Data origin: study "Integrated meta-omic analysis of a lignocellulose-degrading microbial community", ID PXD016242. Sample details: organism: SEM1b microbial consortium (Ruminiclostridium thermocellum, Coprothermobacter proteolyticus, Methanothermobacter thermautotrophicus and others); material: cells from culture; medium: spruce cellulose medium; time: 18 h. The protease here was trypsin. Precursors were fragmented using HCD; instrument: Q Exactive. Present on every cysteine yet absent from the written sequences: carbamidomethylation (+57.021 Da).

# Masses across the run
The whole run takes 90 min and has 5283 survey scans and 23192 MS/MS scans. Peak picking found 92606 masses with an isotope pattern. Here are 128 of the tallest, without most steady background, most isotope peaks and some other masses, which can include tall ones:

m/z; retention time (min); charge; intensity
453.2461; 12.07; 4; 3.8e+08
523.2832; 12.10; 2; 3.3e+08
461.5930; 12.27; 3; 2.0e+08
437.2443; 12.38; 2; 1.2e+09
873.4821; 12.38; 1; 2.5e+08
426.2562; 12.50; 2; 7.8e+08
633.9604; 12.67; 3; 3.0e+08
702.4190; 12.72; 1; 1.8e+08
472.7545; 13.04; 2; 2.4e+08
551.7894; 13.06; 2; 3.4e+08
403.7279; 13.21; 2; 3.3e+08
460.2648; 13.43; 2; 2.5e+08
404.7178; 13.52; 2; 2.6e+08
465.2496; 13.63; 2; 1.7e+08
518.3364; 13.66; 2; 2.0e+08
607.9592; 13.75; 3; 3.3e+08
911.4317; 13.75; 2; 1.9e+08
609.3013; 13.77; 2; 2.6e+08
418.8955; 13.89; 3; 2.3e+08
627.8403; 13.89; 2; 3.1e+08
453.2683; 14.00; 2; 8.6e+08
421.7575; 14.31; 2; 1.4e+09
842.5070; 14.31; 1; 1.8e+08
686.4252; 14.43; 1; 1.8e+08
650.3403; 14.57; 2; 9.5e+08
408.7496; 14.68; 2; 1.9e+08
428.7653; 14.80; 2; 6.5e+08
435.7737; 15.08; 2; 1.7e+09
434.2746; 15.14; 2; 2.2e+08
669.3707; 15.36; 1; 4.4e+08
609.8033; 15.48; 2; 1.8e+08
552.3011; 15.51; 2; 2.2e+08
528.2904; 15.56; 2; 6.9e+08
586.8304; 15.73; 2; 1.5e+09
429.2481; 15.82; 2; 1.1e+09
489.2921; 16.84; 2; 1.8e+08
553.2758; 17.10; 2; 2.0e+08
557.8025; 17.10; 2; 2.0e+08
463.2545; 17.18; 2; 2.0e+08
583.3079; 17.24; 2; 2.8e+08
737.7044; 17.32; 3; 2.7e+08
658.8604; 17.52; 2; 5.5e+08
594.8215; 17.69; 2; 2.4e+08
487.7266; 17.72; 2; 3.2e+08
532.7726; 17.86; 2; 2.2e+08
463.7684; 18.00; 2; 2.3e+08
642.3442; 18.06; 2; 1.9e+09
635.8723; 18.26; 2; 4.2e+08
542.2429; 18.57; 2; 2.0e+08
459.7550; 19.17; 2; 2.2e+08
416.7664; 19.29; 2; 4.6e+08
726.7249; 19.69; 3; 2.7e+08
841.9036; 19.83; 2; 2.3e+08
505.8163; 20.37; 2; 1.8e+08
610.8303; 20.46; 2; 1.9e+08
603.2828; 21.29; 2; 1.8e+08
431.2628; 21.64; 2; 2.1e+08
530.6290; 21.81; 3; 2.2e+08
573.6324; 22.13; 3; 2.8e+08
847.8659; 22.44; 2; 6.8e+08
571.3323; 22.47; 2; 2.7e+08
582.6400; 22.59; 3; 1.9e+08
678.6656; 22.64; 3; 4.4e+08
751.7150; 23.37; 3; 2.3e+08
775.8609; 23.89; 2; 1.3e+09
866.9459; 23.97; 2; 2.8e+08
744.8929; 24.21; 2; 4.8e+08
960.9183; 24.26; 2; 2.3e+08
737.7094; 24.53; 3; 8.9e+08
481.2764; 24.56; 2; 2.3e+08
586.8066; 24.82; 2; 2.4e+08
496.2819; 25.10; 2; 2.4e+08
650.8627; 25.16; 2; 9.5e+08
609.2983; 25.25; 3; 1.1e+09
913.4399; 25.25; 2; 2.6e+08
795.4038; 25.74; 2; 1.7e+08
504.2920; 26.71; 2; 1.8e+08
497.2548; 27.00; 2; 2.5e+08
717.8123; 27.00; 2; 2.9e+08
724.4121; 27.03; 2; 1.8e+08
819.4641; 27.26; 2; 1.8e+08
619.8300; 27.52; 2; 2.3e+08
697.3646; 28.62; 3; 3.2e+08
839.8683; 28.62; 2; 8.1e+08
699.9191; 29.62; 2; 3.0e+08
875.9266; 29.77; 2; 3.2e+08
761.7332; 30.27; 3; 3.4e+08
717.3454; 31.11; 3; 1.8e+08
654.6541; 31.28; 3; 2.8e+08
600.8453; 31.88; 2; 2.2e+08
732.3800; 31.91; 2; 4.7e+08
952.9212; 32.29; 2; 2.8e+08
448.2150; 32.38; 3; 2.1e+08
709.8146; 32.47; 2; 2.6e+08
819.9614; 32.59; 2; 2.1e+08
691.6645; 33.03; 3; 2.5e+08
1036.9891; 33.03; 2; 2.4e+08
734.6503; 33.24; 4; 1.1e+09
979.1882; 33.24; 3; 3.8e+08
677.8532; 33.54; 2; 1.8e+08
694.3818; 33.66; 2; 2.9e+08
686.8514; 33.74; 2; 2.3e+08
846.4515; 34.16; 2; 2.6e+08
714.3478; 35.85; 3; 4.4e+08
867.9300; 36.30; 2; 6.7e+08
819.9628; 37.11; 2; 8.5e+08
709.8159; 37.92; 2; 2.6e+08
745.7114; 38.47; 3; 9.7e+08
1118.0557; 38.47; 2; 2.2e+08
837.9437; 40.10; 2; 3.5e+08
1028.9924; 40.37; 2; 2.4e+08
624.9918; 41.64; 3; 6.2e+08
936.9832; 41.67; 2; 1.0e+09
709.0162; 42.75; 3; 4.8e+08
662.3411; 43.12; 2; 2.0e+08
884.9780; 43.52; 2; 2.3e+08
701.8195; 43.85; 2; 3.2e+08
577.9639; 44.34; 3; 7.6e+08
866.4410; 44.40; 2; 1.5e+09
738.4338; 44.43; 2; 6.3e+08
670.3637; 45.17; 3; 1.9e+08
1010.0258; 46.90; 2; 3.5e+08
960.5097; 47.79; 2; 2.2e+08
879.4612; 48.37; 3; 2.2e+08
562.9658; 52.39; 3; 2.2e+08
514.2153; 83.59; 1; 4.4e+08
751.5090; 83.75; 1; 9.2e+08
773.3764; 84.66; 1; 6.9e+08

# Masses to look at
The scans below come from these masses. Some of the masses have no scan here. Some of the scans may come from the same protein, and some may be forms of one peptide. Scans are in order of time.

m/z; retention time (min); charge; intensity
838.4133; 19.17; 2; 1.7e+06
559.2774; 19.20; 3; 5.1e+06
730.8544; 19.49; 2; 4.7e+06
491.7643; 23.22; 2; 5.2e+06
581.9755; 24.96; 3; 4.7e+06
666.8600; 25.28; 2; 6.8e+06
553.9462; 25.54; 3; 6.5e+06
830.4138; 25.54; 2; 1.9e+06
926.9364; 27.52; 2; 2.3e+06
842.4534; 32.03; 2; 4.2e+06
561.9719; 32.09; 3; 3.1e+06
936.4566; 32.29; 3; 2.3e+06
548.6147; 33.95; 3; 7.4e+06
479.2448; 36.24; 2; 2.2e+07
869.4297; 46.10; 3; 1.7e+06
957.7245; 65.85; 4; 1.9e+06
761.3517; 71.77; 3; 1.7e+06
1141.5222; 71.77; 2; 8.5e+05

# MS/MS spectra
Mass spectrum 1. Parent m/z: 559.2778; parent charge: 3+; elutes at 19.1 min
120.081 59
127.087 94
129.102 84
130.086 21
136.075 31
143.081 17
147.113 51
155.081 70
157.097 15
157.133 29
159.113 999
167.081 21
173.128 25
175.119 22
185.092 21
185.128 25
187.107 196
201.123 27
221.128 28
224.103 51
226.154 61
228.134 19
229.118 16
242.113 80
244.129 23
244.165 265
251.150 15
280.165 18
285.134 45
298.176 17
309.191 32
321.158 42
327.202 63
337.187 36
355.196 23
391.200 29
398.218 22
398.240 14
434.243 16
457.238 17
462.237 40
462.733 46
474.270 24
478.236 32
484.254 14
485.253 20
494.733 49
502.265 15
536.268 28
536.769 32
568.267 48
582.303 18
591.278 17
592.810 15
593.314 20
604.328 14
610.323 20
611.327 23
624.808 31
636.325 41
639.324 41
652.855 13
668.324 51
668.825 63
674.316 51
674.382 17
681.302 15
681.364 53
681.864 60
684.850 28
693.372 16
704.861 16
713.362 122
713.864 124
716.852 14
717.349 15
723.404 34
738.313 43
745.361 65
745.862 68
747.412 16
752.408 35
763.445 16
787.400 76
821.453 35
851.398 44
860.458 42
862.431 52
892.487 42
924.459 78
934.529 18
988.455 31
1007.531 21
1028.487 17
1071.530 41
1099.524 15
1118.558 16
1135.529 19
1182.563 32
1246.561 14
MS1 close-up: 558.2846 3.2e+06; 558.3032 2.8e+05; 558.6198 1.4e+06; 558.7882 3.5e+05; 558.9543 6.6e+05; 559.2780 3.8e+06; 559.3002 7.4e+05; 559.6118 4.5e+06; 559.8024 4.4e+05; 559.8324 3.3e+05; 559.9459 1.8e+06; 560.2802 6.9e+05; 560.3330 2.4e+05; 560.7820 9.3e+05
Leading candidate: SVGPSLFHLM[Oxidation]EAM[Oxidation]PK (0.99)
Peak identities: 120.081 (Imm-F), 127.087 (int. GP-CO), 129.102 (y_1-H2O+), 130.086 (y_1-NH3+), 147.113 (y_1+), 155.081 (int. GP), 157.097 (int. VG), 159.113 (a_2+), 167.081 (int. PS-H2O), 173.128 (int. SL-CO), 185.092 (int. PS), 187.107 (b_2+), 201.123 (int. SL), 224.103 (int. GPS-H2O), 226.154 (y_2-H2O+), 242.113 (int. GPS), 244.129 (b_3+), 244.165 (y_2+), 251.150 (int. HL), 280.165 (int. PSL-H2O), 285.134 (int. FH), 298.176 (int. PSL), 327.202 (y_3-CH4SO+), 355.196 (int. GPSL), 391.200 (y_3+), 398.218 (int. LFH), 398.240 (y_4-CH4SO+), 462.237 (y_4+), 462.733 (y_8-CH4SO++), 478.236 (y_12+++), 485.253 (int. SLFH), 494.733 (y_8++), 536.268 (y_9-CH4SO++), 536.769 (y_9-CH4SO++ isotope), 568.267 (y_9++), 582.303 (int. PSLFH), 591.278 (y_5+), 592.810 (y_10-CH4SO++), 593.314 (y_10-CH4SO++ isotope), 624.808 (y_10++), 636.325 (y_11-CH4SO++), 668.324 (y_11++), 668.825 (y_11++ isotope), 674.316 (y_6-CH4SO+), 684.850 (y_12-CH4SO++), 713.362 (y_13-CH4SO++), 713.864 (y_13-CH4SO++ isotope), 716.852 (y_12++), 717.349 (y_12++ isotope), 738.313 (y_6+), 745.361 (y_13++), 745.862 (y_13++ isotope), 787.400 (y_7-CH4SO+), 851.398 (y_7+), 924.459 (y_8-CH4SO+), 988.455 (y_8+), 1071.530 (y_9-CH4SO+), 1135.529 (y_9+)

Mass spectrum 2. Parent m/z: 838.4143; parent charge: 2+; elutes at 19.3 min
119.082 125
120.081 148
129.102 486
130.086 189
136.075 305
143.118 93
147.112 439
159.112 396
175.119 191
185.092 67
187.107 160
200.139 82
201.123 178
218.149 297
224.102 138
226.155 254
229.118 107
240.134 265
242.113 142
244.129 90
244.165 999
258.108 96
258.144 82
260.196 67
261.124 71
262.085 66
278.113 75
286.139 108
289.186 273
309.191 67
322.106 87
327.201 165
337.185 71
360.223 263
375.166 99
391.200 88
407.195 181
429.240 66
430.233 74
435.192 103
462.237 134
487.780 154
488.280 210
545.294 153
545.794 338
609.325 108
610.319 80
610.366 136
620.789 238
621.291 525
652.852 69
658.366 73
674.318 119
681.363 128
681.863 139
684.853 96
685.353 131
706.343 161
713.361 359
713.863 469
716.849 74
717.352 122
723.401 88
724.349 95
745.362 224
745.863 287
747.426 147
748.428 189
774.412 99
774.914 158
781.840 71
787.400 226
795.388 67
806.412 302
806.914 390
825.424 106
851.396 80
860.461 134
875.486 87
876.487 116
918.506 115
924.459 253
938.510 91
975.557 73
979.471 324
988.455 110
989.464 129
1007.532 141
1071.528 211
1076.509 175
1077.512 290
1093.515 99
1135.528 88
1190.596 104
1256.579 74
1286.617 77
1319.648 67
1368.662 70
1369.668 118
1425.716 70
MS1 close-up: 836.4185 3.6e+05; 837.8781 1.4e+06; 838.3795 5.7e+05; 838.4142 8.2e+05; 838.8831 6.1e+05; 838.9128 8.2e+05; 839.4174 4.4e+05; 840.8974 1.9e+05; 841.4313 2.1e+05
The same neutral mass as scan 1, at another charge and at about the same time. The peaks in common include scan 1's y_2+, y_3+, y_4+, y_7+, y_8+, y_9+, y_12++ and y_13++.
Leading candidate: SVGPSLFHLM[Oxidation]EAM[Oxidation]PK (0.99)
Peak identities: 120.081 (Imm-F), 129.102 (y_1-H2O+), 130.086 (y_1-NH3+), 147.112 (y_1+), 159.112 (a_2+), 187.107 (b_2+), 224.102 (int. GPS-H2O), 226.155 (y_2-H2O+), 242.113 (int. GPS), 244.129 (b_3+), 244.165 (y_2+), 327.201 (y_3-CH4SO+), 391.200 (y_3+), 462.237 (y_4+), 674.318 (y_6-CH4SO+), 684.853 (y_12-CH4SO++), 685.353 (y_12-CH4SO++ isotope), 713.361 (y_13-CH4SO++), 713.863 (y_13-CH4SO++ isotope), 716.849 (y_12++), 717.352 (y_12++ isotope), 745.362 (y_13++), 745.863 (y_13++ isotope), 787.400 (y_7-CH4SO+), 806.412 (parent-CH4SO++), 806.914 (parent-CH4SO++ isotope), 825.424 (b_8+), 851.396 (y_7+), 924.459 (y_8-CH4SO+), 938.510 (b_9+), 988.455 (y_8+), 989.464 (y_8+ isotope), 1071.528 (y_9-CH4SO+), 1135.528 (y_9+), 1368.662 (b_13-CH4SO+), 1425.716 (y_13-CH4SO+)

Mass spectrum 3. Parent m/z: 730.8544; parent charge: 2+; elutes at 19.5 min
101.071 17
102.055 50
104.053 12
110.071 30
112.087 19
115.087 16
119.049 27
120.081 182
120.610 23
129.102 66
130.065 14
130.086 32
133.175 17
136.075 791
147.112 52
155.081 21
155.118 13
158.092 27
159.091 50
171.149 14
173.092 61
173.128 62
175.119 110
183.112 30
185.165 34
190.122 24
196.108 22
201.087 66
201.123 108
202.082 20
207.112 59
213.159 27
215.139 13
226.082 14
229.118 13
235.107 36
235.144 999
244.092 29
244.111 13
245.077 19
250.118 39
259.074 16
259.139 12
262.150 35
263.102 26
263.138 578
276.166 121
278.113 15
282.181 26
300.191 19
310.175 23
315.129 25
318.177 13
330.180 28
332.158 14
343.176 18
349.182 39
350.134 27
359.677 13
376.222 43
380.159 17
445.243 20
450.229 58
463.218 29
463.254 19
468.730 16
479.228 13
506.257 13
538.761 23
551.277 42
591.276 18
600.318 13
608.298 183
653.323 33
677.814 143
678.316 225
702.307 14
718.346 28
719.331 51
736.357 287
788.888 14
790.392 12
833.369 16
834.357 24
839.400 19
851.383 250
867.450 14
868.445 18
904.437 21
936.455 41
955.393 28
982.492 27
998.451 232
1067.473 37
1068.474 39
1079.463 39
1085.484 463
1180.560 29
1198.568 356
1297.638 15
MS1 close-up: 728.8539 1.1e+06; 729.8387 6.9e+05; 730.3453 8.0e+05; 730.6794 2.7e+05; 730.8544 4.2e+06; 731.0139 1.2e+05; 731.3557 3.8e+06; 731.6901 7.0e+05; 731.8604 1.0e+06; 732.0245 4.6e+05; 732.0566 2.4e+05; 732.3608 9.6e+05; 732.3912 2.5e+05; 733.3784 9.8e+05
Leading candidate: YVLSFDQGTTSSR (0.99)
Peak identities: 101.071 (Imm-Q), 112.087 (Imm-R-NH3), 120.081 (Imm-F), 136.075 (Imm-Y), 158.092 (y_1-NH3+), 173.128 (int. LS-CO), 175.119 (y_1+), 183.112 (int. LS-H2O), 185.165 (int. VL-CO), 201.123 (int. LS), 207.112 (int. SF-CO), 213.159 (int. VL), 235.107 (int. SF), 235.144 (a_2+), 244.092 (int. DQ), 262.150 (y_2+), 263.102 (int. FD), 263.138 (b_2+), 282.181 (int. VLS-H2O), 300.191 (int. VLS), 332.158 (y_3-NH3+), 349.182 (y_3+), 350.134 (int. SFD), 359.677 (y_7-H2O++), 376.222 (b_3+), 445.243 (b_4-H2O+), 450.229 (y_4+), 463.218 (int. LSFD), 463.254 (b_4+), 551.277 (y_5+), 591.276 (y_6-NH3+), 608.298 (y_6+), 718.346 (y_7-H2O+), 719.331 (y_7-NH3+), 736.357 (y_7+), 833.369 (y_8-H2O+), 834.357 (y_8-NH3+), 851.383 (y_8+), 998.451 (y_9+), 1067.473 (y_10-H2O+), 1068.474 (y_10-H2O+ isotope), 1085.484 (y_10+), 1180.560 (y_11-H2O+), 1198.568 (y_11+), 1297.638 (y_12+)

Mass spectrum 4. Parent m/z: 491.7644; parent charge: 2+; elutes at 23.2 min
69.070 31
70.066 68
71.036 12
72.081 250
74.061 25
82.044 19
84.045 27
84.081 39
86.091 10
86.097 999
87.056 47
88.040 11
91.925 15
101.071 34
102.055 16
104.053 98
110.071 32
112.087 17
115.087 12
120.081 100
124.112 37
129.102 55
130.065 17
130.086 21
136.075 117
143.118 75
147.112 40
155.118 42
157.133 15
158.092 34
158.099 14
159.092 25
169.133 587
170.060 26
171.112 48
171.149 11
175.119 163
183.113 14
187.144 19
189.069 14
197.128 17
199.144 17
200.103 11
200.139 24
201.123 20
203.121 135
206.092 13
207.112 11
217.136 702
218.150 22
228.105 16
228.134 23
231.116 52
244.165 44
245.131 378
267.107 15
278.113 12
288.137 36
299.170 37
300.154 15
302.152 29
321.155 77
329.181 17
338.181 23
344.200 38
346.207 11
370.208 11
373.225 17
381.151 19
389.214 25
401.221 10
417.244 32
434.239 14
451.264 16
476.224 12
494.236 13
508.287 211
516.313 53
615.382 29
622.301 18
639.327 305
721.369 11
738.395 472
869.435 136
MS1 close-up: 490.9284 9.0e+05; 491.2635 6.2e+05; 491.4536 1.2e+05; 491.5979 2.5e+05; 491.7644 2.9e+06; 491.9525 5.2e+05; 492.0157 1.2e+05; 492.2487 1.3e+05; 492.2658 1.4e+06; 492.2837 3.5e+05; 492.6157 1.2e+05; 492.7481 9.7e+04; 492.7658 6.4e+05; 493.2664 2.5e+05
Leading candidate: IMVMGLYR (0.99)
Peak identities: 72.081 (Imm-V), 86.097 (Imm-L/I), 104.053 (Imm-M), 112.087 (Imm-R-NH3), 136.075 (Imm-Y), 143.118 (int. GL-CO), 158.092 (y_1-NH3+), 171.112 (int. GL), 175.119 (y_1+), 189.069 (int. MG), 203.121 (int. MV-CO), 217.136 (a_2+), 231.116 (int. MV), 245.131 (b_2+), 288.137 (int. VMG), 302.152 (int. MGL), 321.155 (y_2-NH3+), 338.181 (y_2+), 344.200 (b_3+), 401.221 (int. VMGL), 434.239 (y_3-NH3+), 451.264 (y_3+), 508.287 (y_4+), 622.301 (y_5-NH3+), 639.327 (y_5+), 721.369 (y_6-NH3+), 738.395 (y_6+), 869.435 (y_7+)

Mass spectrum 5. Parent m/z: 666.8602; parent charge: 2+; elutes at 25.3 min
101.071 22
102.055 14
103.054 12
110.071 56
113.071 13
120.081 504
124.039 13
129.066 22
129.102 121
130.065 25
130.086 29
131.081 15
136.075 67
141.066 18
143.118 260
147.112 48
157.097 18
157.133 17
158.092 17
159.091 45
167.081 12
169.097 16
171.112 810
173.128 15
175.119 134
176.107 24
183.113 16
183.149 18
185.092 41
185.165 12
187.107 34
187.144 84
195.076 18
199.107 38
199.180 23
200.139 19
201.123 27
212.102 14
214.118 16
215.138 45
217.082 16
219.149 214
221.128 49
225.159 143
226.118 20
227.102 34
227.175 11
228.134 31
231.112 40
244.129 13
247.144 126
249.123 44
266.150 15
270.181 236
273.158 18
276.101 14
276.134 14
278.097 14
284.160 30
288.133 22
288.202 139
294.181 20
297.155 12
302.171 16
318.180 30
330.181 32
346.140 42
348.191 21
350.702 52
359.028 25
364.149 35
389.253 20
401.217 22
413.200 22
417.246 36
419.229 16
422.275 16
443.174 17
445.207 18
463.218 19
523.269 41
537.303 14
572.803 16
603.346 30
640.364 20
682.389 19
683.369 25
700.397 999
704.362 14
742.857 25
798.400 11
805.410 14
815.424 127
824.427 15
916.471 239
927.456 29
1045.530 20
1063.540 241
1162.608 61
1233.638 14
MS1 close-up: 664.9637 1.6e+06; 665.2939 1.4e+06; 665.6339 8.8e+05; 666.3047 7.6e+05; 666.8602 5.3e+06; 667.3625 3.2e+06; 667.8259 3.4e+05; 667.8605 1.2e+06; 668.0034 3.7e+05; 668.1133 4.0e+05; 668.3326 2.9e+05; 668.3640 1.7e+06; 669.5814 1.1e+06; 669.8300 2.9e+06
Leading candidate: VAVFTDPSVELR (0.99)
Peak identities: 102.055 (Imm-E), 120.081 (Imm-F), 143.118 (a_2+), 157.097 (int. PS-CO), 158.092 (y_1-NH3+), 167.081 (int. PS-H2O), 169.097 (int. SV-H2O), 171.112 (b_2+), 175.119 (y_1+), 185.092 (int. PS), 187.107 (int. SV), 217.082 (int. TD), 219.149 (int. VF-CO), 221.128 (int. FT-CO), 231.112 (int. FT-H2O), 247.144 (int. VF), 249.123 (int. FT), 266.150 (int. PSV-H2O), 270.181 (b_3+), 284.160 (int. PSV), 288.202 (y_2+), 318.180 (int. AVF), 330.181 (int. VFT-H2O), 346.140 (int. FTD-H2O), 348.191 (int. VFT), 350.702 (y_6++), 364.149 (int. FTD), 389.253 (a_4+), 413.200 (int. PSVE), 417.246 (b_4+), 419.229 (int. AVFT), 463.218 (int. VFTD), 523.269 (y_9-H2O++), 572.803 (y_10-H2O++), 603.346 (y_5+), 682.389 (y_6-H2O+), 683.369 (y_6-NH3+), 700.397 (y_6+), 798.400 (y_7-NH3+), 815.424 (y_7+), 916.471 (b_9+), 1063.540 (y_9+), 1162.608 (y_10+), 1233.638 (y_11+)

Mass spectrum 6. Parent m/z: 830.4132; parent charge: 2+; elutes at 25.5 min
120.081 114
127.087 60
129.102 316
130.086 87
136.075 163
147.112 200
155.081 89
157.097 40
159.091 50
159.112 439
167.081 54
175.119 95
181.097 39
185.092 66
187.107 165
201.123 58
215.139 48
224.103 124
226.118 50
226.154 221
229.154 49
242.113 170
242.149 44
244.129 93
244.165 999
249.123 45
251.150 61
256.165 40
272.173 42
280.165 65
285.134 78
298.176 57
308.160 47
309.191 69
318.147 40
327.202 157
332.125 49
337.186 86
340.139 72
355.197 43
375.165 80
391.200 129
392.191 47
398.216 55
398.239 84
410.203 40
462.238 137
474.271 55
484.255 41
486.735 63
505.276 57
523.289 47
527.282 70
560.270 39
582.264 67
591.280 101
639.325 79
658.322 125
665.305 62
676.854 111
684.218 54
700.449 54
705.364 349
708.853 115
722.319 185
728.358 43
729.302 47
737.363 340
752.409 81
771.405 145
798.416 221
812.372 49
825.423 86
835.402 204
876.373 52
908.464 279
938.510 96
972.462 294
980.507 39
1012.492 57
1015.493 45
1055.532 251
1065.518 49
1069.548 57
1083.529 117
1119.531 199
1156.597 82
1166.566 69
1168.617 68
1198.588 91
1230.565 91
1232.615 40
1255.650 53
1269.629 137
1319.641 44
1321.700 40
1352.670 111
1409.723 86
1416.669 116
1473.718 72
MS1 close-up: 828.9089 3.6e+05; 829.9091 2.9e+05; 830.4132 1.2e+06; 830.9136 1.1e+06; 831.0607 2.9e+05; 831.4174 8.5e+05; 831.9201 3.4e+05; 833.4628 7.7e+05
Against scan 1, this peptide measures about 16.00 Da lighter. The peaks in common include that scan's b_2+, b_3+, y_1+, y_2+, y_3+, y_4+ and y_5+. Moved by the same mass, divided by the ion's charge: scan 1's y_6+ to 722.319, y_7+ to 835.402, y_8+ to 972.462, y_8++ to 486.735, y_9+ to 1119.531.
Leading candidate: SVGPSLFHLMEAM[Oxidation]PK (0.99)
Peak identities: 120.081 (Imm-F), 127.087 (int. GP-CO), 129.102 (y_1-H2O+), 130.086 (y_1-NH3+), 147.112 (y_1+), 155.081 (int. GP), 157.097 (int. VG), 159.112 (a_2+), 167.081 (int. PS-H2O), 185.092 (int. PS), 187.107 (b_2+), 201.123 (int. SL), 224.103 (int. GPS-H2O), 226.118 (b_3-H2O+), 226.154 (y_2-H2O+), 242.113 (int. GPS), 244.129 (b_3+), 244.165 (y_2+), 251.150 (int. HL), 280.165 (int. PSL-H2O), 285.134 (int. FH), 298.176 (int. PSL), 327.202 (y_3-CH4SO+), 332.125 (int. MEA), 355.197 (int. GPSL), 391.200 (y_3+), 398.216 (int. LFH), 398.239 (y_4-CH4SO+), 410.203 (b_5-H2O+), 462.238 (y_4+), 486.735 (y_8++), 523.289 (b_6-H2O+), 527.282 (y_5-CH4SO+), 560.270 (y_9++), 591.280 (y_5+), 658.322 (y_6-CH4SO+), 676.854 (y_12-CH4SO++), 705.364 (y_13-CH4SO++), 708.853 (y_12++), 722.319 (y_6+), 728.358 (y_13-H2O++), 737.363 (y_13++), 771.405 (y_7-CH4SO+), 798.416 (parent-CH4SO++), 825.423 (b_8+), 835.402 (y_7+), 908.464 (y_8-CH4SO+), 938.510 (b_9+), 972.462 (y_8+), 1055.532 (y_9-CH4SO+), 1069.548 (b_10+), 1119.531 (y_9+), 1168.617 (y_10-CH4SO+), 1198.588 (b_11+), 1232.615 (y_10+), 1255.650 (y_11-CH4SO+), 1269.629 (b_12+), 1319.641 (y_11+), 1352.670 (b_13-CH4SO+), 1409.723 (y_13-CH4SO+), 1416.669 (b_13+), 1473.718 (y_13+)

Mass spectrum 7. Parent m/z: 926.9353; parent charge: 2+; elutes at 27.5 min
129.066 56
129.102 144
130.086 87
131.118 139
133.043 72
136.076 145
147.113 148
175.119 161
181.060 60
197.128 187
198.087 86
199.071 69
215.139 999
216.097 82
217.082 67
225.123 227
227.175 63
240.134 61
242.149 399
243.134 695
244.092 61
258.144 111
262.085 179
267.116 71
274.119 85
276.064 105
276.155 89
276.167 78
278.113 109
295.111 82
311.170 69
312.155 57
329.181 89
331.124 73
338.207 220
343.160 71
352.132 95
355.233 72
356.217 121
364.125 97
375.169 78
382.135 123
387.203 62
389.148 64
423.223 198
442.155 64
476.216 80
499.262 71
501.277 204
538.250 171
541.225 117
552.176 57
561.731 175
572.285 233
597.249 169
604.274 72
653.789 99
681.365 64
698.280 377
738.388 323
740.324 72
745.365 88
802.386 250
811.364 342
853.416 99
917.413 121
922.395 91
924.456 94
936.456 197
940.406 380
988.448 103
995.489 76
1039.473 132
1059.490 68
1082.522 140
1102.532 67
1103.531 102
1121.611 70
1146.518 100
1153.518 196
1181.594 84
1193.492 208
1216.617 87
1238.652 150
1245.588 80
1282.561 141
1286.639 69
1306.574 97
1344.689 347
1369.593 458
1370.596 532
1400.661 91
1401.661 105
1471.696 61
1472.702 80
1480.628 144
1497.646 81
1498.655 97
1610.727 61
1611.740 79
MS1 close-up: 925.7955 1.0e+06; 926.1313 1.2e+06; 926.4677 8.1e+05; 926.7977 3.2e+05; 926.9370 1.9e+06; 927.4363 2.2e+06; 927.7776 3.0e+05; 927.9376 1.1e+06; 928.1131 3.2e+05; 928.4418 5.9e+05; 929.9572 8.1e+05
Leading candidate: EILQSENVELCDFEK (0.99)
Peak identities: 129.102 (y_1-H2O+), 130.086 (y_1-NH3+), 133.043 (Imm-C(cam)), 147.113 (y_1+), 215.139 (a_2+), 225.123 (b_2-H2O+), 243.134 (b_2+), 258.144 (y_2-H2O+), 276.155 (y_2+), 311.170 (int. LQS-H2O), 329.181 (int. LQS), 331.124 (int. SEN), 338.207 (b_3-H2O+), 343.160 (int. ENV), 355.233 (int. ILQ), 356.217 (b_3+), 389.148 (int. LCD), 423.223 (y_3+), 538.250 (y_4+), 552.176 (int. CDFE), 698.280 (y_5+), 740.324 (y_12-H2O++), 811.364 (y_6+), 922.395 (y_7-H2O+), 940.406 (y_7+), 1039.473 (y_8+), 1153.518 (y_9+), 1282.561 (y_10+), 1369.593 (y_11+), 1370.596 (y_11+ isotope), 1480.628 (y_12-NH3+), 1497.646 (y_12+), 1498.655 (y_12+ isotope), 1610.727 (y_13+), 1611.740 (y_13+ isotope)

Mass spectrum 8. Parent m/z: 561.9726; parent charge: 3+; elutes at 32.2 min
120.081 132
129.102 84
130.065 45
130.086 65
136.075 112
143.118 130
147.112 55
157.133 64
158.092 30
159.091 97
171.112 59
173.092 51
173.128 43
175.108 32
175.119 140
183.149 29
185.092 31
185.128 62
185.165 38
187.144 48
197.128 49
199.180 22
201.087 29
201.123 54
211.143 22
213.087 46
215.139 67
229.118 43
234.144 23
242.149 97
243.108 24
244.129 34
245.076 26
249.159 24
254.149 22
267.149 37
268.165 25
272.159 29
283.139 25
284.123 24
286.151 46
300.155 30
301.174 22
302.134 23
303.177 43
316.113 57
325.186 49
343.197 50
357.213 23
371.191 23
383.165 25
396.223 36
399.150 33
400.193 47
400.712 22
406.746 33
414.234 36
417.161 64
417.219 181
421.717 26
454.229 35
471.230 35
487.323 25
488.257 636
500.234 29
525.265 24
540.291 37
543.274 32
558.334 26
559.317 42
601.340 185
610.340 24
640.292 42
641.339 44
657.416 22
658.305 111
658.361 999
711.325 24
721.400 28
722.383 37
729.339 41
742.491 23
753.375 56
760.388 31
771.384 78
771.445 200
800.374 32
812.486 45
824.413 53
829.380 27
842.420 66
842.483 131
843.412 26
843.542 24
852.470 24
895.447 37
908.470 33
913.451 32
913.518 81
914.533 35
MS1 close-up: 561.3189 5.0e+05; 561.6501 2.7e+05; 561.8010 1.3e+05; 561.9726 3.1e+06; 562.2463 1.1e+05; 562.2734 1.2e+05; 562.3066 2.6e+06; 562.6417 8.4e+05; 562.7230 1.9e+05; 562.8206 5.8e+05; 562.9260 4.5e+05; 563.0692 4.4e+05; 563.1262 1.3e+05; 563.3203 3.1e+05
Leading candidate: AGLTAEDIAALGIANQR (0.99)
Peak identities: 143.118 (int. GL-CO), 157.133 (int. IA-CO), 158.092 (y_1-NH3+), 171.112 (int. GL), 173.092 (int. TA), 175.119 (y_1+), 185.128 (int. IA), 187.144 (int. LT-CO), 197.128 (int. LT-H2O), 201.087 (int. AE), 201.123 (int. DI-CO), 215.139 (int. LT), 229.118 (int. DI), 242.149 (b_3+), 243.108 (int. NQ), 245.076 (int. ED), 254.149 (int. GLT-H2O), 272.159 (int. GLT), 284.123 (int. TAE-H2O), 286.151 (y_2-NH3+), 300.155 (int. DIA), 301.174 (y_5++), 302.134 (int. TAE), 303.177 (y_2+), 316.113 (int. AED), 325.186 (b_4-H2O+), 343.197 (b_4+), 371.191 (int. DIAA), 396.223 (b_5-H2O+), 400.193 (y_3-NH3+), 414.234 (b_5+), 417.161 (int. TAED), 417.219 (y_3+), 471.230 (y_4-NH3+), 488.257 (y_4+), 525.265 (b_6-H2O+), 543.274 (b_6+), 601.340 (y_5+), 640.292 (b_7-H2O+), 641.339 (y_6-NH3+), 658.305 (b_7+), 658.361 (y_6+), 753.375 (b_8-H2O+), 771.384 (b_8+), 771.445 (y_7+), 824.413 (b_9-H2O+), 842.420 (b_9+), 842.483 (y_8+), 895.447 (b_10-H2O+), 913.451 (b_10+), 913.518 (y_9+)

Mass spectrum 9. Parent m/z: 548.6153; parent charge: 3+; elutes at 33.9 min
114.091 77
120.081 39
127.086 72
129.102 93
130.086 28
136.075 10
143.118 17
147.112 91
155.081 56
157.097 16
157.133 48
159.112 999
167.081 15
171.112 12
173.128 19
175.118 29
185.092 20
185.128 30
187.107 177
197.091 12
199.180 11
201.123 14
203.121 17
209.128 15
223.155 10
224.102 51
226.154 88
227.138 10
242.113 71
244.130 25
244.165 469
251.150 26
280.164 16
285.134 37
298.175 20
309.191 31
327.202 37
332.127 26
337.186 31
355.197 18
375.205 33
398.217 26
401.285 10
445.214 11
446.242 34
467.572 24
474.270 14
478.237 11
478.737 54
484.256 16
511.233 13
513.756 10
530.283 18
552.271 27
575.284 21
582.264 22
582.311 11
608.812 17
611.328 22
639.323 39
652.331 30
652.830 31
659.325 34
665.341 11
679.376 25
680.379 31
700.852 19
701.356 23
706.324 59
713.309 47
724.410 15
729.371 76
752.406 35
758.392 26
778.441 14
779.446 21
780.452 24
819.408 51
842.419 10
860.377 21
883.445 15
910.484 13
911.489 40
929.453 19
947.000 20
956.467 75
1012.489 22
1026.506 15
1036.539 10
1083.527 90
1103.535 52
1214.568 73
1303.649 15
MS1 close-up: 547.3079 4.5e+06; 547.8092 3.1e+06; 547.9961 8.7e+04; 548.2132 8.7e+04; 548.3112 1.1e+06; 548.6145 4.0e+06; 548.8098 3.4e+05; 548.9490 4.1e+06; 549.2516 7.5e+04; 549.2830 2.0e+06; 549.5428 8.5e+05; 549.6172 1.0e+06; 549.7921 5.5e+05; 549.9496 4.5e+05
Against scan 6, this peptide measures about 15.99 Da lighter. The peaks in common include scan 6's b_2+, b_3+, y_1+ and y_2+. Moved by the same mass: that scan's y_3+ to 375.205, y_4+ to 446.242, y_5+ to 575.284, y_6+ to 706.324, y_7+ to 819.408.
Leading candidate: SVGPSLFHLMEAMPK (0.99)
Peak identities: 120.081 (Imm-F), 127.086 (int. GP-CO), 129.102 (y_1-H2O+), 130.086 (y_1-NH3+), 147.112 (y_1+), 155.081 (int. GP), 157.097 (int. VG), 159.112 (a_2+), 167.081 (int. PS-H2O), 173.128 (int. SL-CO), 185.092 (int. PS), 187.107 (b_2+), 201.123 (int. SL), 223.155 (int. HL-CO), 224.102 (int. GPS-H2O), 226.154 (y_2-H2O+), 227.138 (y_2-NH3+), 242.113 (int. GPS), 244.130 (b_3+), 244.165 (y_2+), 251.150 (int. HL), 280.164 (int. PSL-H2O), 285.134 (int. FH), 298.175 (int. PSL), 332.127 (int. MEA), 355.197 (int. GPSL), 375.205 (y_3+), 398.217 (int. LFH), 445.214 (int. LMEA), 446.242 (y_4+), 467.572 (y_12+++), 478.737 (y_8++), 511.233 (int. HLME), 552.271 (y_9++), 575.284 (y_5+), 608.812 (y_10++), 652.331 (y_11++), 652.830 (y_11++ isotope), 706.324 (y_6+), 729.371 (y_13++), 819.408 (y_7+), 956.467 (y_8+), 1103.535 (y_9+), 1303.649 (y_11+)

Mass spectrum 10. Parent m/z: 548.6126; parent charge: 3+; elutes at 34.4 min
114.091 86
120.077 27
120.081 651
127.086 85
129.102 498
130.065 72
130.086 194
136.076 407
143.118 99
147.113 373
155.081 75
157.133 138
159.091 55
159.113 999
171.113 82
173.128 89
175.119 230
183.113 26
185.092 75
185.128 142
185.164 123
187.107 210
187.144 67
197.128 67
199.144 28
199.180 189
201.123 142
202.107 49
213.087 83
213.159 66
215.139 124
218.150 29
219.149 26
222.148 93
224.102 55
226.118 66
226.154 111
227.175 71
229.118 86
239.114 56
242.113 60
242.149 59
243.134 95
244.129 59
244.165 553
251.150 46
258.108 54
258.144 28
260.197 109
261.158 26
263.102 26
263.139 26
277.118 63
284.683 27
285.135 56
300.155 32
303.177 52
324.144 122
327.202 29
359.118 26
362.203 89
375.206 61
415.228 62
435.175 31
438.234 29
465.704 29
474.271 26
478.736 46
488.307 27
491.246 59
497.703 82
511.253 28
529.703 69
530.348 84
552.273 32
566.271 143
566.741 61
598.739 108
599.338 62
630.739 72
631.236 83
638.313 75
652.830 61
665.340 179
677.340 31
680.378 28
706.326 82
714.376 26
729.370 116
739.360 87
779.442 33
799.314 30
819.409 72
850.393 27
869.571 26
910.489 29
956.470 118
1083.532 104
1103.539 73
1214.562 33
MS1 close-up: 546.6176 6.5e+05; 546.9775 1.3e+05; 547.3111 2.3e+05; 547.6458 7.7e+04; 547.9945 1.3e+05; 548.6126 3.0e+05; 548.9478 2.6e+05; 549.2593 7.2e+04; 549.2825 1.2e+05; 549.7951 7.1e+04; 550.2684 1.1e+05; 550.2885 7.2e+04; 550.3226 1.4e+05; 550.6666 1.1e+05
Same precursor as scan 9 and at about the same time. Recurring here: scan 9's y_3+, y_6+, y_7+, y_8+, y_8++, y_9+, y_9++ and y_13++.
Leading candidate: SVGPSLFHLMEAMPK (0.99)
Peak identities: 120.081 (Imm-F), 129.102 (y_1-H2O+), 130.086 (y_1-NH3+), 147.113 (y_1+), 159.113 (a_2+), 187.107 (b_2+), 224.102 (int. GPS-H2O), 226.118 (b_3-H2O+), 226.154 (y_2-H2O+), 242.113 (int. GPS), 244.129 (b_3+), 244.165 (y_2+), 375.206 (y_3+), 478.736 (y_8++), 552.273 (y_9++), 706.326 (y_6+), 729.370 (y_13++), 819.409 (y_7+), 956.470 (y_8+), 1103.539 (y_9+)

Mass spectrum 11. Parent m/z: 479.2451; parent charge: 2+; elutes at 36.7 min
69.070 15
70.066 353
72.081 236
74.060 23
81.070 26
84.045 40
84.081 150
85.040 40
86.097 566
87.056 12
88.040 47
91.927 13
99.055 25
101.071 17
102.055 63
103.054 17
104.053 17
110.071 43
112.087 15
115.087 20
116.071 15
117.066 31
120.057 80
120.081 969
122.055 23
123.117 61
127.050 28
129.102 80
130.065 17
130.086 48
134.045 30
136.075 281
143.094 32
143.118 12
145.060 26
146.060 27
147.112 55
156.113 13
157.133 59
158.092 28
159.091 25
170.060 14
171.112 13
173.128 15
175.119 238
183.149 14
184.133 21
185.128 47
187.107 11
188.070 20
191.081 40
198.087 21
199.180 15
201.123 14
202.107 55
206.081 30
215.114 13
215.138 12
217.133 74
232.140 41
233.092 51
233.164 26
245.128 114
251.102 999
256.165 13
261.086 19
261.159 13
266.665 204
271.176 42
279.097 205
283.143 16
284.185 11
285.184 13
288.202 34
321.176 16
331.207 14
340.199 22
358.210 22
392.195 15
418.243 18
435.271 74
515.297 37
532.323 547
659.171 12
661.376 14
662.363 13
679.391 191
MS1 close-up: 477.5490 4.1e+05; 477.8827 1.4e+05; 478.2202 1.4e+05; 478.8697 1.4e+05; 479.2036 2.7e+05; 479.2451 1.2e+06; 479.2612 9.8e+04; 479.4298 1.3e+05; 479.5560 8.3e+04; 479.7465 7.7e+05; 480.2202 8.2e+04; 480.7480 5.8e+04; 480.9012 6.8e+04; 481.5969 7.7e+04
Leading candidate: DYFPFIR (0.95)
Peak identities: 70.066 (Imm-P), 86.097 (Imm-L/I), 88.040 (a_1+), 112.087 (Imm-R-NH3), 120.081 (Imm-F), 136.075 (Imm-Y), 158.092 (y_1-NH3+), 175.119 (y_1+), 217.133 (int. FP-CO), 233.164 (int. FI-CO), 245.128 (int. FP), 251.102 (a_2+), 261.086 (b_2-H2O+), 261.159 (int. FI), 266.665 (y_4++), 271.176 (y_2-NH3+), 279.097 (b_2+), 288.202 (y_2+), 340.199 (y_5++), 358.210 (int. PFI), 392.195 (int. FPF), 418.243 (y_3-NH3+), 435.271 (y_3+), 515.297 (y_4-NH3+), 532.323 (y_4+), 662.363 (y_5-NH3+), 679.391 (y_5+)

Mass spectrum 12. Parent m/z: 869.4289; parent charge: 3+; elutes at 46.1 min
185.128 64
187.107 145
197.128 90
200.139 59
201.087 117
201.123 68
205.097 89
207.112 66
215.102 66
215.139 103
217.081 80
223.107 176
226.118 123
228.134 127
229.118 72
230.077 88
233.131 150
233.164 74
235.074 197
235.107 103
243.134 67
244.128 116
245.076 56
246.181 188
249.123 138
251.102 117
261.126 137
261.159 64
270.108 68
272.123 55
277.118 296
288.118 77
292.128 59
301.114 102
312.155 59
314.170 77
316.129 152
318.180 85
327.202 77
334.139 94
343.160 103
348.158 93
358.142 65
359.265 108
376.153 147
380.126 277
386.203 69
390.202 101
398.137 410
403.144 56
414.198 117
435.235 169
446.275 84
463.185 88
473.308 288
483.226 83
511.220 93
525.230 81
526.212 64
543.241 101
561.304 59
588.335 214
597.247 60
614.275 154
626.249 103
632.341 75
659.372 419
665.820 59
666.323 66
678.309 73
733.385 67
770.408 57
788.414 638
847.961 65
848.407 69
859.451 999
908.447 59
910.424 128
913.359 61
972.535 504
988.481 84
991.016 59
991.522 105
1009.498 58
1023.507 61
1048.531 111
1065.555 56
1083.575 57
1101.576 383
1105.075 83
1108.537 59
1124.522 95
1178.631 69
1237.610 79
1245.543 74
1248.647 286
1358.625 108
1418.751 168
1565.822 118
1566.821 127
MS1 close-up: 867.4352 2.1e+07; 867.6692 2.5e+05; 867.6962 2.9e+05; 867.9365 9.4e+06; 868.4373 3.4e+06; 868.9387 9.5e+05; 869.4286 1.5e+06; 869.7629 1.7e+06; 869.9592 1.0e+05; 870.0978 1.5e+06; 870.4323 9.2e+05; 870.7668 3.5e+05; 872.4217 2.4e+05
Leading candidate: YSM[Oxidation]LDTADKFGLFELAEADNLVK (0.99)
Peak identities: 185.128 (int. LA), 200.139 (int. NL-CO), 201.087 (int. AE), 201.123 (int. LD-CO), 205.097 (int. FG), 215.139 (int. EL-CO), 217.081 (int. DT), 223.107 (a_2+), 228.134 (int. NL), 229.118 (int. LD), 230.077 (int. DN), 233.131 (int. M[Oxidation]L-CO), 233.164 (int. LF-CO), 235.074 (int. SM[Oxidation]), 243.134 (int. EL), 244.128 (int. DK), 246.181 (y_2+), 249.123 (int. FE-CO), 251.102 (b_2+), 261.126 (int. M[Oxidation]L), 261.159 (int. LF), 270.108 (int. DTA-H2O), 272.123 (int. AEA), 277.118 (int. FE), 288.118 (int. DTA), 301.114 (int. ADN), 314.170 (int. ELA), 318.180 (int. FGL), 327.202 (int. NLV), 334.139 (b_3-CH4SO+), 343.160 (int. DNL), 348.158 (int. SM[Oxidation]L), 359.265 (y_3+), 376.153 (int. M[Oxidation]LD), 380.126 (b_3-H2O+), 390.202 (int. LFE), 398.137 (b_3+), 403.144 (int. DTAD), 414.198 (int. ADNL), 446.275 (int. KFGL), 463.185 (int. SM[Oxidation]LD), 473.308 (y_4+), 483.226 (a_4+), 511.220 (b_4+), 588.335 (y_5+), 614.275 (b_11-H2O++), 626.249 (b_5+), 659.372 (y_6+), 770.408 (y_7-H2O+), 788.414 (y_7+), 859.451 (y_8+), 913.359 (b_8+), 972.535 (y_9+), 991.016 (y_18++), 991.522 (y_18++ isotope), 1048.531 (y_19++), 1083.575 (y_10-H2O+), 1101.576 (y_10+), 1105.075 (y_20++), 1124.522 (b_10-CH4SO+), 1245.543 (b_11+), 1248.647 (y_11+), 1358.625 (b_12+), 1418.751 (y_13+), 1565.822 (y_14+), 1566.821 (y_14+ isotope)

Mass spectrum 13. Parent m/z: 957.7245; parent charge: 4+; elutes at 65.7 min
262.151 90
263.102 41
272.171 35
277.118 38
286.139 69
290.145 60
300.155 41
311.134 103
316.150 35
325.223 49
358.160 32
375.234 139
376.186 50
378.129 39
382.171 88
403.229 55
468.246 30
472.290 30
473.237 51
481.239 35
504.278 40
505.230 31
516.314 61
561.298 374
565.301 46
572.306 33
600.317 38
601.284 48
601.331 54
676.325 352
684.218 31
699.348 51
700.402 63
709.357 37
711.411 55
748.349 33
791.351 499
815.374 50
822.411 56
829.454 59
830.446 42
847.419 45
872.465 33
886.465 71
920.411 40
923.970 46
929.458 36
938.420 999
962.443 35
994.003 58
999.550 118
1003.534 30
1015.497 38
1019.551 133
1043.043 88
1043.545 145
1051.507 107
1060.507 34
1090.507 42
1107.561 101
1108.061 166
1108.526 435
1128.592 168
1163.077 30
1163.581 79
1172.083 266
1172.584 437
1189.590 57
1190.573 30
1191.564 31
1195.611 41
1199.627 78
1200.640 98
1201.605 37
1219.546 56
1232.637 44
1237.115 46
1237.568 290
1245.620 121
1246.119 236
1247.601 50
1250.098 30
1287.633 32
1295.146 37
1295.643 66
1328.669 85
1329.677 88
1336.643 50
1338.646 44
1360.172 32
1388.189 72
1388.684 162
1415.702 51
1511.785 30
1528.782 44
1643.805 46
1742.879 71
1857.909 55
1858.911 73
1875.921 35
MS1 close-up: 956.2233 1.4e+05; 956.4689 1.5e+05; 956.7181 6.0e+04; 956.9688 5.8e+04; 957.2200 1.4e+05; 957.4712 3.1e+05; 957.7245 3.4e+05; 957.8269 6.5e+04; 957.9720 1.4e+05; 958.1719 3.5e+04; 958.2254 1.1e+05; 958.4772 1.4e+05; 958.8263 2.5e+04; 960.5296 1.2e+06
Leading candidate: KPVFEVEGLEAESLDVDKVEEFVEGIFDDGELSR isolated at M+2 (0.99)
Peak identities: 262.151 (y_2+), 263.102 (int. FD), 277.118 (int. FE), 286.139 (int. VEG), 300.155 (int. EGL), 316.150 (int. SLD), 325.223 (b_3+), 358.160 (int. EVE), 375.234 (y_3+), 376.186 (int. VFE), 378.129 (int. FDD), 472.290 (b_4+), 473.237 (int. PVFE), 504.278 (y_4+), 505.230 (int. FEVE), 561.298 (y_5+), 572.306 (int. PVFEV), 600.317 (b_11++), 601.331 (b_5+), 676.325 (y_6+), 699.348 (b_13-H2O++), 700.402 (b_6+), 791.351 (y_7+), 822.411 (b_15++), 886.465 (b_8+), 920.411 (y_8-H2O+), 929.458 (b_17++), 938.420 (y_8+), 999.550 (b_9+), 1043.043 (b_19++), 1043.545 (b_19++ isotope), 1051.507 (y_9+), 1090.507 (y_10-H2O+), 1107.561 (b_20++), 1108.061 (b_20++ isotope), 1108.526 (y_10+), 1128.592 (b_10+), 1163.077 (b_21-H2O++), 1163.581 (b_21-H2O++ isotope), 1172.083 (b_21++), 1172.584 (b_21++ isotope), 1199.627 (b_11+), 1200.640 (b_11+ isotope), 1219.546 (y_11-H2O+), 1237.568 (y_11+), 1245.620 (b_22++), 1246.119 (b_22++ isotope), 1295.146 (b_23++), 1295.643 (b_23++ isotope), 1328.669 (b_12+), 1329.677 (b_12+ isotope), 1336.643 (y_12+), 1388.189 (b_25++), 1388.684 (b_25++ isotope), 1415.702 (b_13+), 1528.782 (b_14+), 1643.805 (b_15+), 1742.879 (b_16+), 1857.909 (b_17+), 1858.911 (b_17+ isotope)

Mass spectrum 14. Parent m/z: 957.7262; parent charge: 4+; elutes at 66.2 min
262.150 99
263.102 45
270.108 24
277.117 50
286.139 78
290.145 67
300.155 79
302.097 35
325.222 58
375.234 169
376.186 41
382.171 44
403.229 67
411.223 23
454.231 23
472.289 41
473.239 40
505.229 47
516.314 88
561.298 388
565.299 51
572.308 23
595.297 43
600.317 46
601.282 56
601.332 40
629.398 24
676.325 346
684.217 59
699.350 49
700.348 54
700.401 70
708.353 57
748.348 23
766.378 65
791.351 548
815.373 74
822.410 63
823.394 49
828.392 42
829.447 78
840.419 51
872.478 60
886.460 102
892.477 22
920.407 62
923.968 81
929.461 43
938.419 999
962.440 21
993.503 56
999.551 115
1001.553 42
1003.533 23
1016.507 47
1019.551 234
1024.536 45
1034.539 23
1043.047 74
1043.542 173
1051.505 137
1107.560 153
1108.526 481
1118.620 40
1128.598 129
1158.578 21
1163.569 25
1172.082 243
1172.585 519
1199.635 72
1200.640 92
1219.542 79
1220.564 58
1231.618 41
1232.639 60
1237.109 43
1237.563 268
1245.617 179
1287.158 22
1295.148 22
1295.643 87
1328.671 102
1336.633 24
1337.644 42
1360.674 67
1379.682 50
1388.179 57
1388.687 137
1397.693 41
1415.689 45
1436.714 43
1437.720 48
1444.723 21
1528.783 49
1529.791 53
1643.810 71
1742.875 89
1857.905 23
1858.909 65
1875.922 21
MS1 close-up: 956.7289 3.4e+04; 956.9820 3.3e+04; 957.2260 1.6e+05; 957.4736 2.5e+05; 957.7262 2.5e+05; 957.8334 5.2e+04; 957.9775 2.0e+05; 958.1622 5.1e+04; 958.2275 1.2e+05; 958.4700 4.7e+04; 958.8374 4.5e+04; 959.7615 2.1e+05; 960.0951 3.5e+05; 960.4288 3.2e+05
Leading candidate: KPVFEVEGLEAESLDVDKVEEFVEGIFDDGELSR isolated at M+2 (0.99)
Peak identities: 262.150 (y_2+), 263.102 (int. FD), 277.117 (int. FE), 286.139 (int. VEG), 300.155 (int. EGL), 302.097 (int. DGE), 325.222 (b_3+), 375.234 (y_3+), 376.186 (int. VFE), 472.289 (b_4+), 473.239 (int. PVFE), 505.229 (int. FEVE), 561.298 (y_5+), 572.308 (int. PVFEV), 600.317 (b_11++), 601.332 (b_5+), 676.325 (y_6+), 699.350 (b_13-H2O++), 700.401 (b_6+), 708.353 (b_13++), 791.351 (y_7+), 822.410 (b_15++), 829.447 (b_7+), 886.460 (b_8+), 920.407 (y_8-H2O+), 929.461 (b_17++), 938.419 (y_8+), 993.503 (b_18++), 999.551 (b_9+), 1043.047 (b_19++), 1043.542 (b_19++ isotope), 1051.505 (y_9+), 1107.560 (b_20++), 1108.526 (y_10+), 1128.598 (b_10+), 1163.569 (b_21-NH3++), 1172.082 (b_21++), 1172.585 (b_21++ isotope), 1199.635 (b_11+), 1200.640 (b_11+ isotope), 1237.109 (b_22-NH3++), 1237.563 (y_11+), 1245.617 (b_22++), 1295.148 (b_23++), 1295.643 (b_23++ isotope), 1328.671 (b_12+), 1336.633 (y_12+), 1337.644 (y_12+ isotope), 1388.179 (b_25++), 1388.687 (b_25++ isotope), 1397.693 (b_13-H2O+), 1415.689 (b_13+), 1444.723 (b_26++), 1528.783 (b_14+), 1529.791 (b_14+ isotope), 1643.810 (b_15+), 1742.875 (b_16+), 1857.905 (b_17+), 1858.909 (b_17+ isotope)

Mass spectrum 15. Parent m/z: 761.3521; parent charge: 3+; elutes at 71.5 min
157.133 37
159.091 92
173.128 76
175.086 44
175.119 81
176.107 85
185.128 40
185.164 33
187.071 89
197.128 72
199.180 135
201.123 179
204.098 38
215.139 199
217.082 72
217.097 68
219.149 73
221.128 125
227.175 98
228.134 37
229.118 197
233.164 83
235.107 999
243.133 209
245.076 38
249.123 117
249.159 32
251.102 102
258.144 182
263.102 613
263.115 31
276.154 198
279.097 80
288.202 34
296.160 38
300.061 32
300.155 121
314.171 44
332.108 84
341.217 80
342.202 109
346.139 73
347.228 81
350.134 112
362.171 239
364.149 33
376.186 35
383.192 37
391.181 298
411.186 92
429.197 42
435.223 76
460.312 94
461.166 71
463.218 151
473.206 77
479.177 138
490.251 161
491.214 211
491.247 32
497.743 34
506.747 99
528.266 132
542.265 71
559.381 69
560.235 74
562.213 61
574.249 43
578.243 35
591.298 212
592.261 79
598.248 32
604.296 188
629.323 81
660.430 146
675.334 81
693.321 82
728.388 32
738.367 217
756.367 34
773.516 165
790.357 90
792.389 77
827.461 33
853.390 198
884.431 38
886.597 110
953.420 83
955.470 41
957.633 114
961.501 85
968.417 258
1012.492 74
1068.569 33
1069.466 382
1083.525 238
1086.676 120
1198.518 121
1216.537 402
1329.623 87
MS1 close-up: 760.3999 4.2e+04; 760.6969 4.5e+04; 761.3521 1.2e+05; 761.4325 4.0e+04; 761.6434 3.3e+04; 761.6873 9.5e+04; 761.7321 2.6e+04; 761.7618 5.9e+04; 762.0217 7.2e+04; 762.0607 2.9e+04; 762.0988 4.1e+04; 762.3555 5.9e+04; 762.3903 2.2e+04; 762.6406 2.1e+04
Leading candidate: DFVELADYIFTDDFTVDEK (0.99)
Peak identities: 157.133 (int. LA-CO), 173.128 (int. TV-CO), 185.128 (int. LA), 187.071 (int. AD), 201.123 (int. TV), 215.139 (int. EL-CO), 217.082 (int. TD), 221.128 (int. FT-CO), 229.118 (int. VE), 235.107 (a_2+), 243.133 (int. EL), 245.076 (int. DE), 249.123 (int. FT), 251.102 (int. DY-CO), 258.144 (y_2-H2O+), 263.102 (b_2+), 276.154 (y_2+), 279.097 (int. DY), 296.160 (int. ELA-H2O), 300.155 (int. LAD), 314.171 (int. ELA), 332.108 (int. TDD), 342.202 (int. VEL), 346.139 (int. FTD-H2O), 350.134 (int. ADY), 362.171 (b_3+), 364.149 (int. FTD), 376.186 (int. FVE), 391.181 (y_3+), 429.197 (int. ELAD), 463.218 (a_4+), 473.206 (b_4-H2O+), 479.177 (int. FTDD), 490.251 (y_4+), 491.214 (b_4+), 591.298 (y_5+), 604.296 (b_5+), 675.334 (b_6+), 738.367 (y_6+), 790.357 (b_7+), 853.390 (y_7+), 953.420 (b_8+), 968.417 (y_8+), 1069.466 (y_9+), 1198.518 (y_10-H2O+), 1216.537 (y_10+), 1329.623 (y_11+)

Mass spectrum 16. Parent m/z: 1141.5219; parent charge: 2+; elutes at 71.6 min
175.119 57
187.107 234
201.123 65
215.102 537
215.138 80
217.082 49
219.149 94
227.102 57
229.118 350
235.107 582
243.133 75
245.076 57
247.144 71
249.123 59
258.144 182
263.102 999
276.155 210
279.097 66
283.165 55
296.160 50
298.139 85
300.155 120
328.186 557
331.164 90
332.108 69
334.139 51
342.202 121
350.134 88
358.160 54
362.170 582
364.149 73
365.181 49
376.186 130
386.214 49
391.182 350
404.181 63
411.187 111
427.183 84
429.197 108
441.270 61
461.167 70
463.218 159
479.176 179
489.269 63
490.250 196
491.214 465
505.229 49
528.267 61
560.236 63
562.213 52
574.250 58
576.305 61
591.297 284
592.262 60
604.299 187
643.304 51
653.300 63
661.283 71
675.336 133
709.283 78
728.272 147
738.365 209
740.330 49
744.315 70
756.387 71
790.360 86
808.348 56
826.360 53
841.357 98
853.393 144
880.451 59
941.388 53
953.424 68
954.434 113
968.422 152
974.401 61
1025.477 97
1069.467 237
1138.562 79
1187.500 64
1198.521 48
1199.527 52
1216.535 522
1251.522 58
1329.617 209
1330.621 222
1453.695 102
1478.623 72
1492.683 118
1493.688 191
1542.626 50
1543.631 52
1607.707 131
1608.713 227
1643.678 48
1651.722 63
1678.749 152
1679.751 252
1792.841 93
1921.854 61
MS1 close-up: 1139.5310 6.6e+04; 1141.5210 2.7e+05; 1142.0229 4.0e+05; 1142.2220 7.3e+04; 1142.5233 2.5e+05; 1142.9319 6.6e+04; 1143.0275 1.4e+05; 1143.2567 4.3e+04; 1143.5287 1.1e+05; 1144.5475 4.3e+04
Same neutral mass as scan 15, at another charge and at about the same time. The peaks in common include scan 15's y_4+, y_5+, y_6+, y_7+, y_8+, y_9+, y_10+ and y_11+.
Leading candidate: DFVELADYIFTDDFTVDEK (0.99)
Peak identities: 187.107 (int. VD-CO), 201.123 (int. TV), 215.102 (int. VD), 215.138 (int. EL-CO), 217.082 (int. TD), 219.149 (int. FV-CO), 229.118 (int. VE), 235.107 (a_2+), 243.133 (int. EL), 245.076 (int. DE), 247.144 (int. FV), 249.123 (int. FT), 258.144 (y_2-H2O+), 263.102 (b_2+), 276.155 (y_2+), 279.097 (int. DY), 300.155 (int. LAD), 332.108 (int. TDD), 342.202 (int. VEL), 350.134 (int. ADY), 362.170 (b_3+), 364.149 (int. FTD), 376.186 (int. FVE), 391.182 (y_3+), 429.197 (int. ELAD), 463.218 (a_4+), 479.176 (int. FTDD), 489.269 (int. FVEL), 490.250 (y_4+), 491.214 (b_4+), 576.305 (a_5+), 591.297 (y_5+), 604.299 (b_5+), 675.336 (b_6+), 738.365 (y_6+), 790.360 (b_7+), 853.393 (y_7+), 953.424 (b_8+), 968.422 (y_8+), 1069.467 (y_9+), 1198.521 (y_10-H2O+), 1199.527 (y_10-H2O+ isotope), 1216.535 (y_10+), 1329.617 (y_11+), 1330.621 (y_11+ isotope), 1492.683 (y_12+), 1493.688 (y_12+ isotope), 1607.707 (y_13+), 1608.713 (y_13+ isotope), 1678.749 (y_14+), 1679.751 (y_14+ isotope)

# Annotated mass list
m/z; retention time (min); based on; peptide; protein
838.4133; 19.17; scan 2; SVGPSLFHLM[Oxidation]EAM[Oxidation]PK; gltX
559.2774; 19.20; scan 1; SVGPSLFHLM[Oxidation]EAM[Oxidation]PK; gltX
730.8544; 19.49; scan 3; YVLSFDQGTTSSR; glpK
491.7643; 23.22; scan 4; IMVMGLYR; Conserved protein (O27160)
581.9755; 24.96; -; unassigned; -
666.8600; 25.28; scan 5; VAVFTDPSVELR; Conserved protein (O27160)
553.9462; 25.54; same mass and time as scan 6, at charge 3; SVGPSLFHLMEAM[Oxidation]PK; gltX
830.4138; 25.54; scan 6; SVGPSLFHLMEAM[Oxidation]PK; gltX
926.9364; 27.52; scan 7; EILQSENVELCDFEK; Conserved protein (O27160)
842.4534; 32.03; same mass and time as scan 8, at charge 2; AGLTAEDIAALGIANQR; glpK
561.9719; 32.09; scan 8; AGLTAEDIAALGIANQR; glpK
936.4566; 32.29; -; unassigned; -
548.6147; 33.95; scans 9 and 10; SVGPSLFHLMEAMPK; gltX
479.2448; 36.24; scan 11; DYFPFIR; gltX
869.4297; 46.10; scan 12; YSM[Oxidation]LDTADKFGLFELAEADNLVK; Conserved protein (O27160)
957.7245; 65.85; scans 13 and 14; KPVFEVEGLEAESLDVDKVEEFVEGIFDDGELSR isolated at M+2; Conserved protein (O27160)
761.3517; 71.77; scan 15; DFVELADYIFTDDFTVDEK; gltX
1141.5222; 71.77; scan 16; DFVELADYIFTDDFTVDEK; gltX

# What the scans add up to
- Scans 1, 2, 6, 9, 10, 11, 15 and 16: 3 peptides of Glutamate--tRNA ligase (gltX, B5Y7R0, Coprothermobacter proteolyticus). These scans cover residues 367-385, 430-436 and 443-457 of its 467 residues.
- Scans 3 and 8: 2 peptides of Glycerol kinase (glpK, B5Y790, Coprothermobacter proteolyticus). These scans cover residues 6-18 and 68-84 of its 498 residues.
- Scans 4, 5, 7, 12, 13 and 14: 5 peptides of Conserved protein (MTH_1088, O27160, Methanothermobacter thermautotrophicus). These scans cover residues 51-73, 227-241, 287-294 and 341-386 of its 391 residues.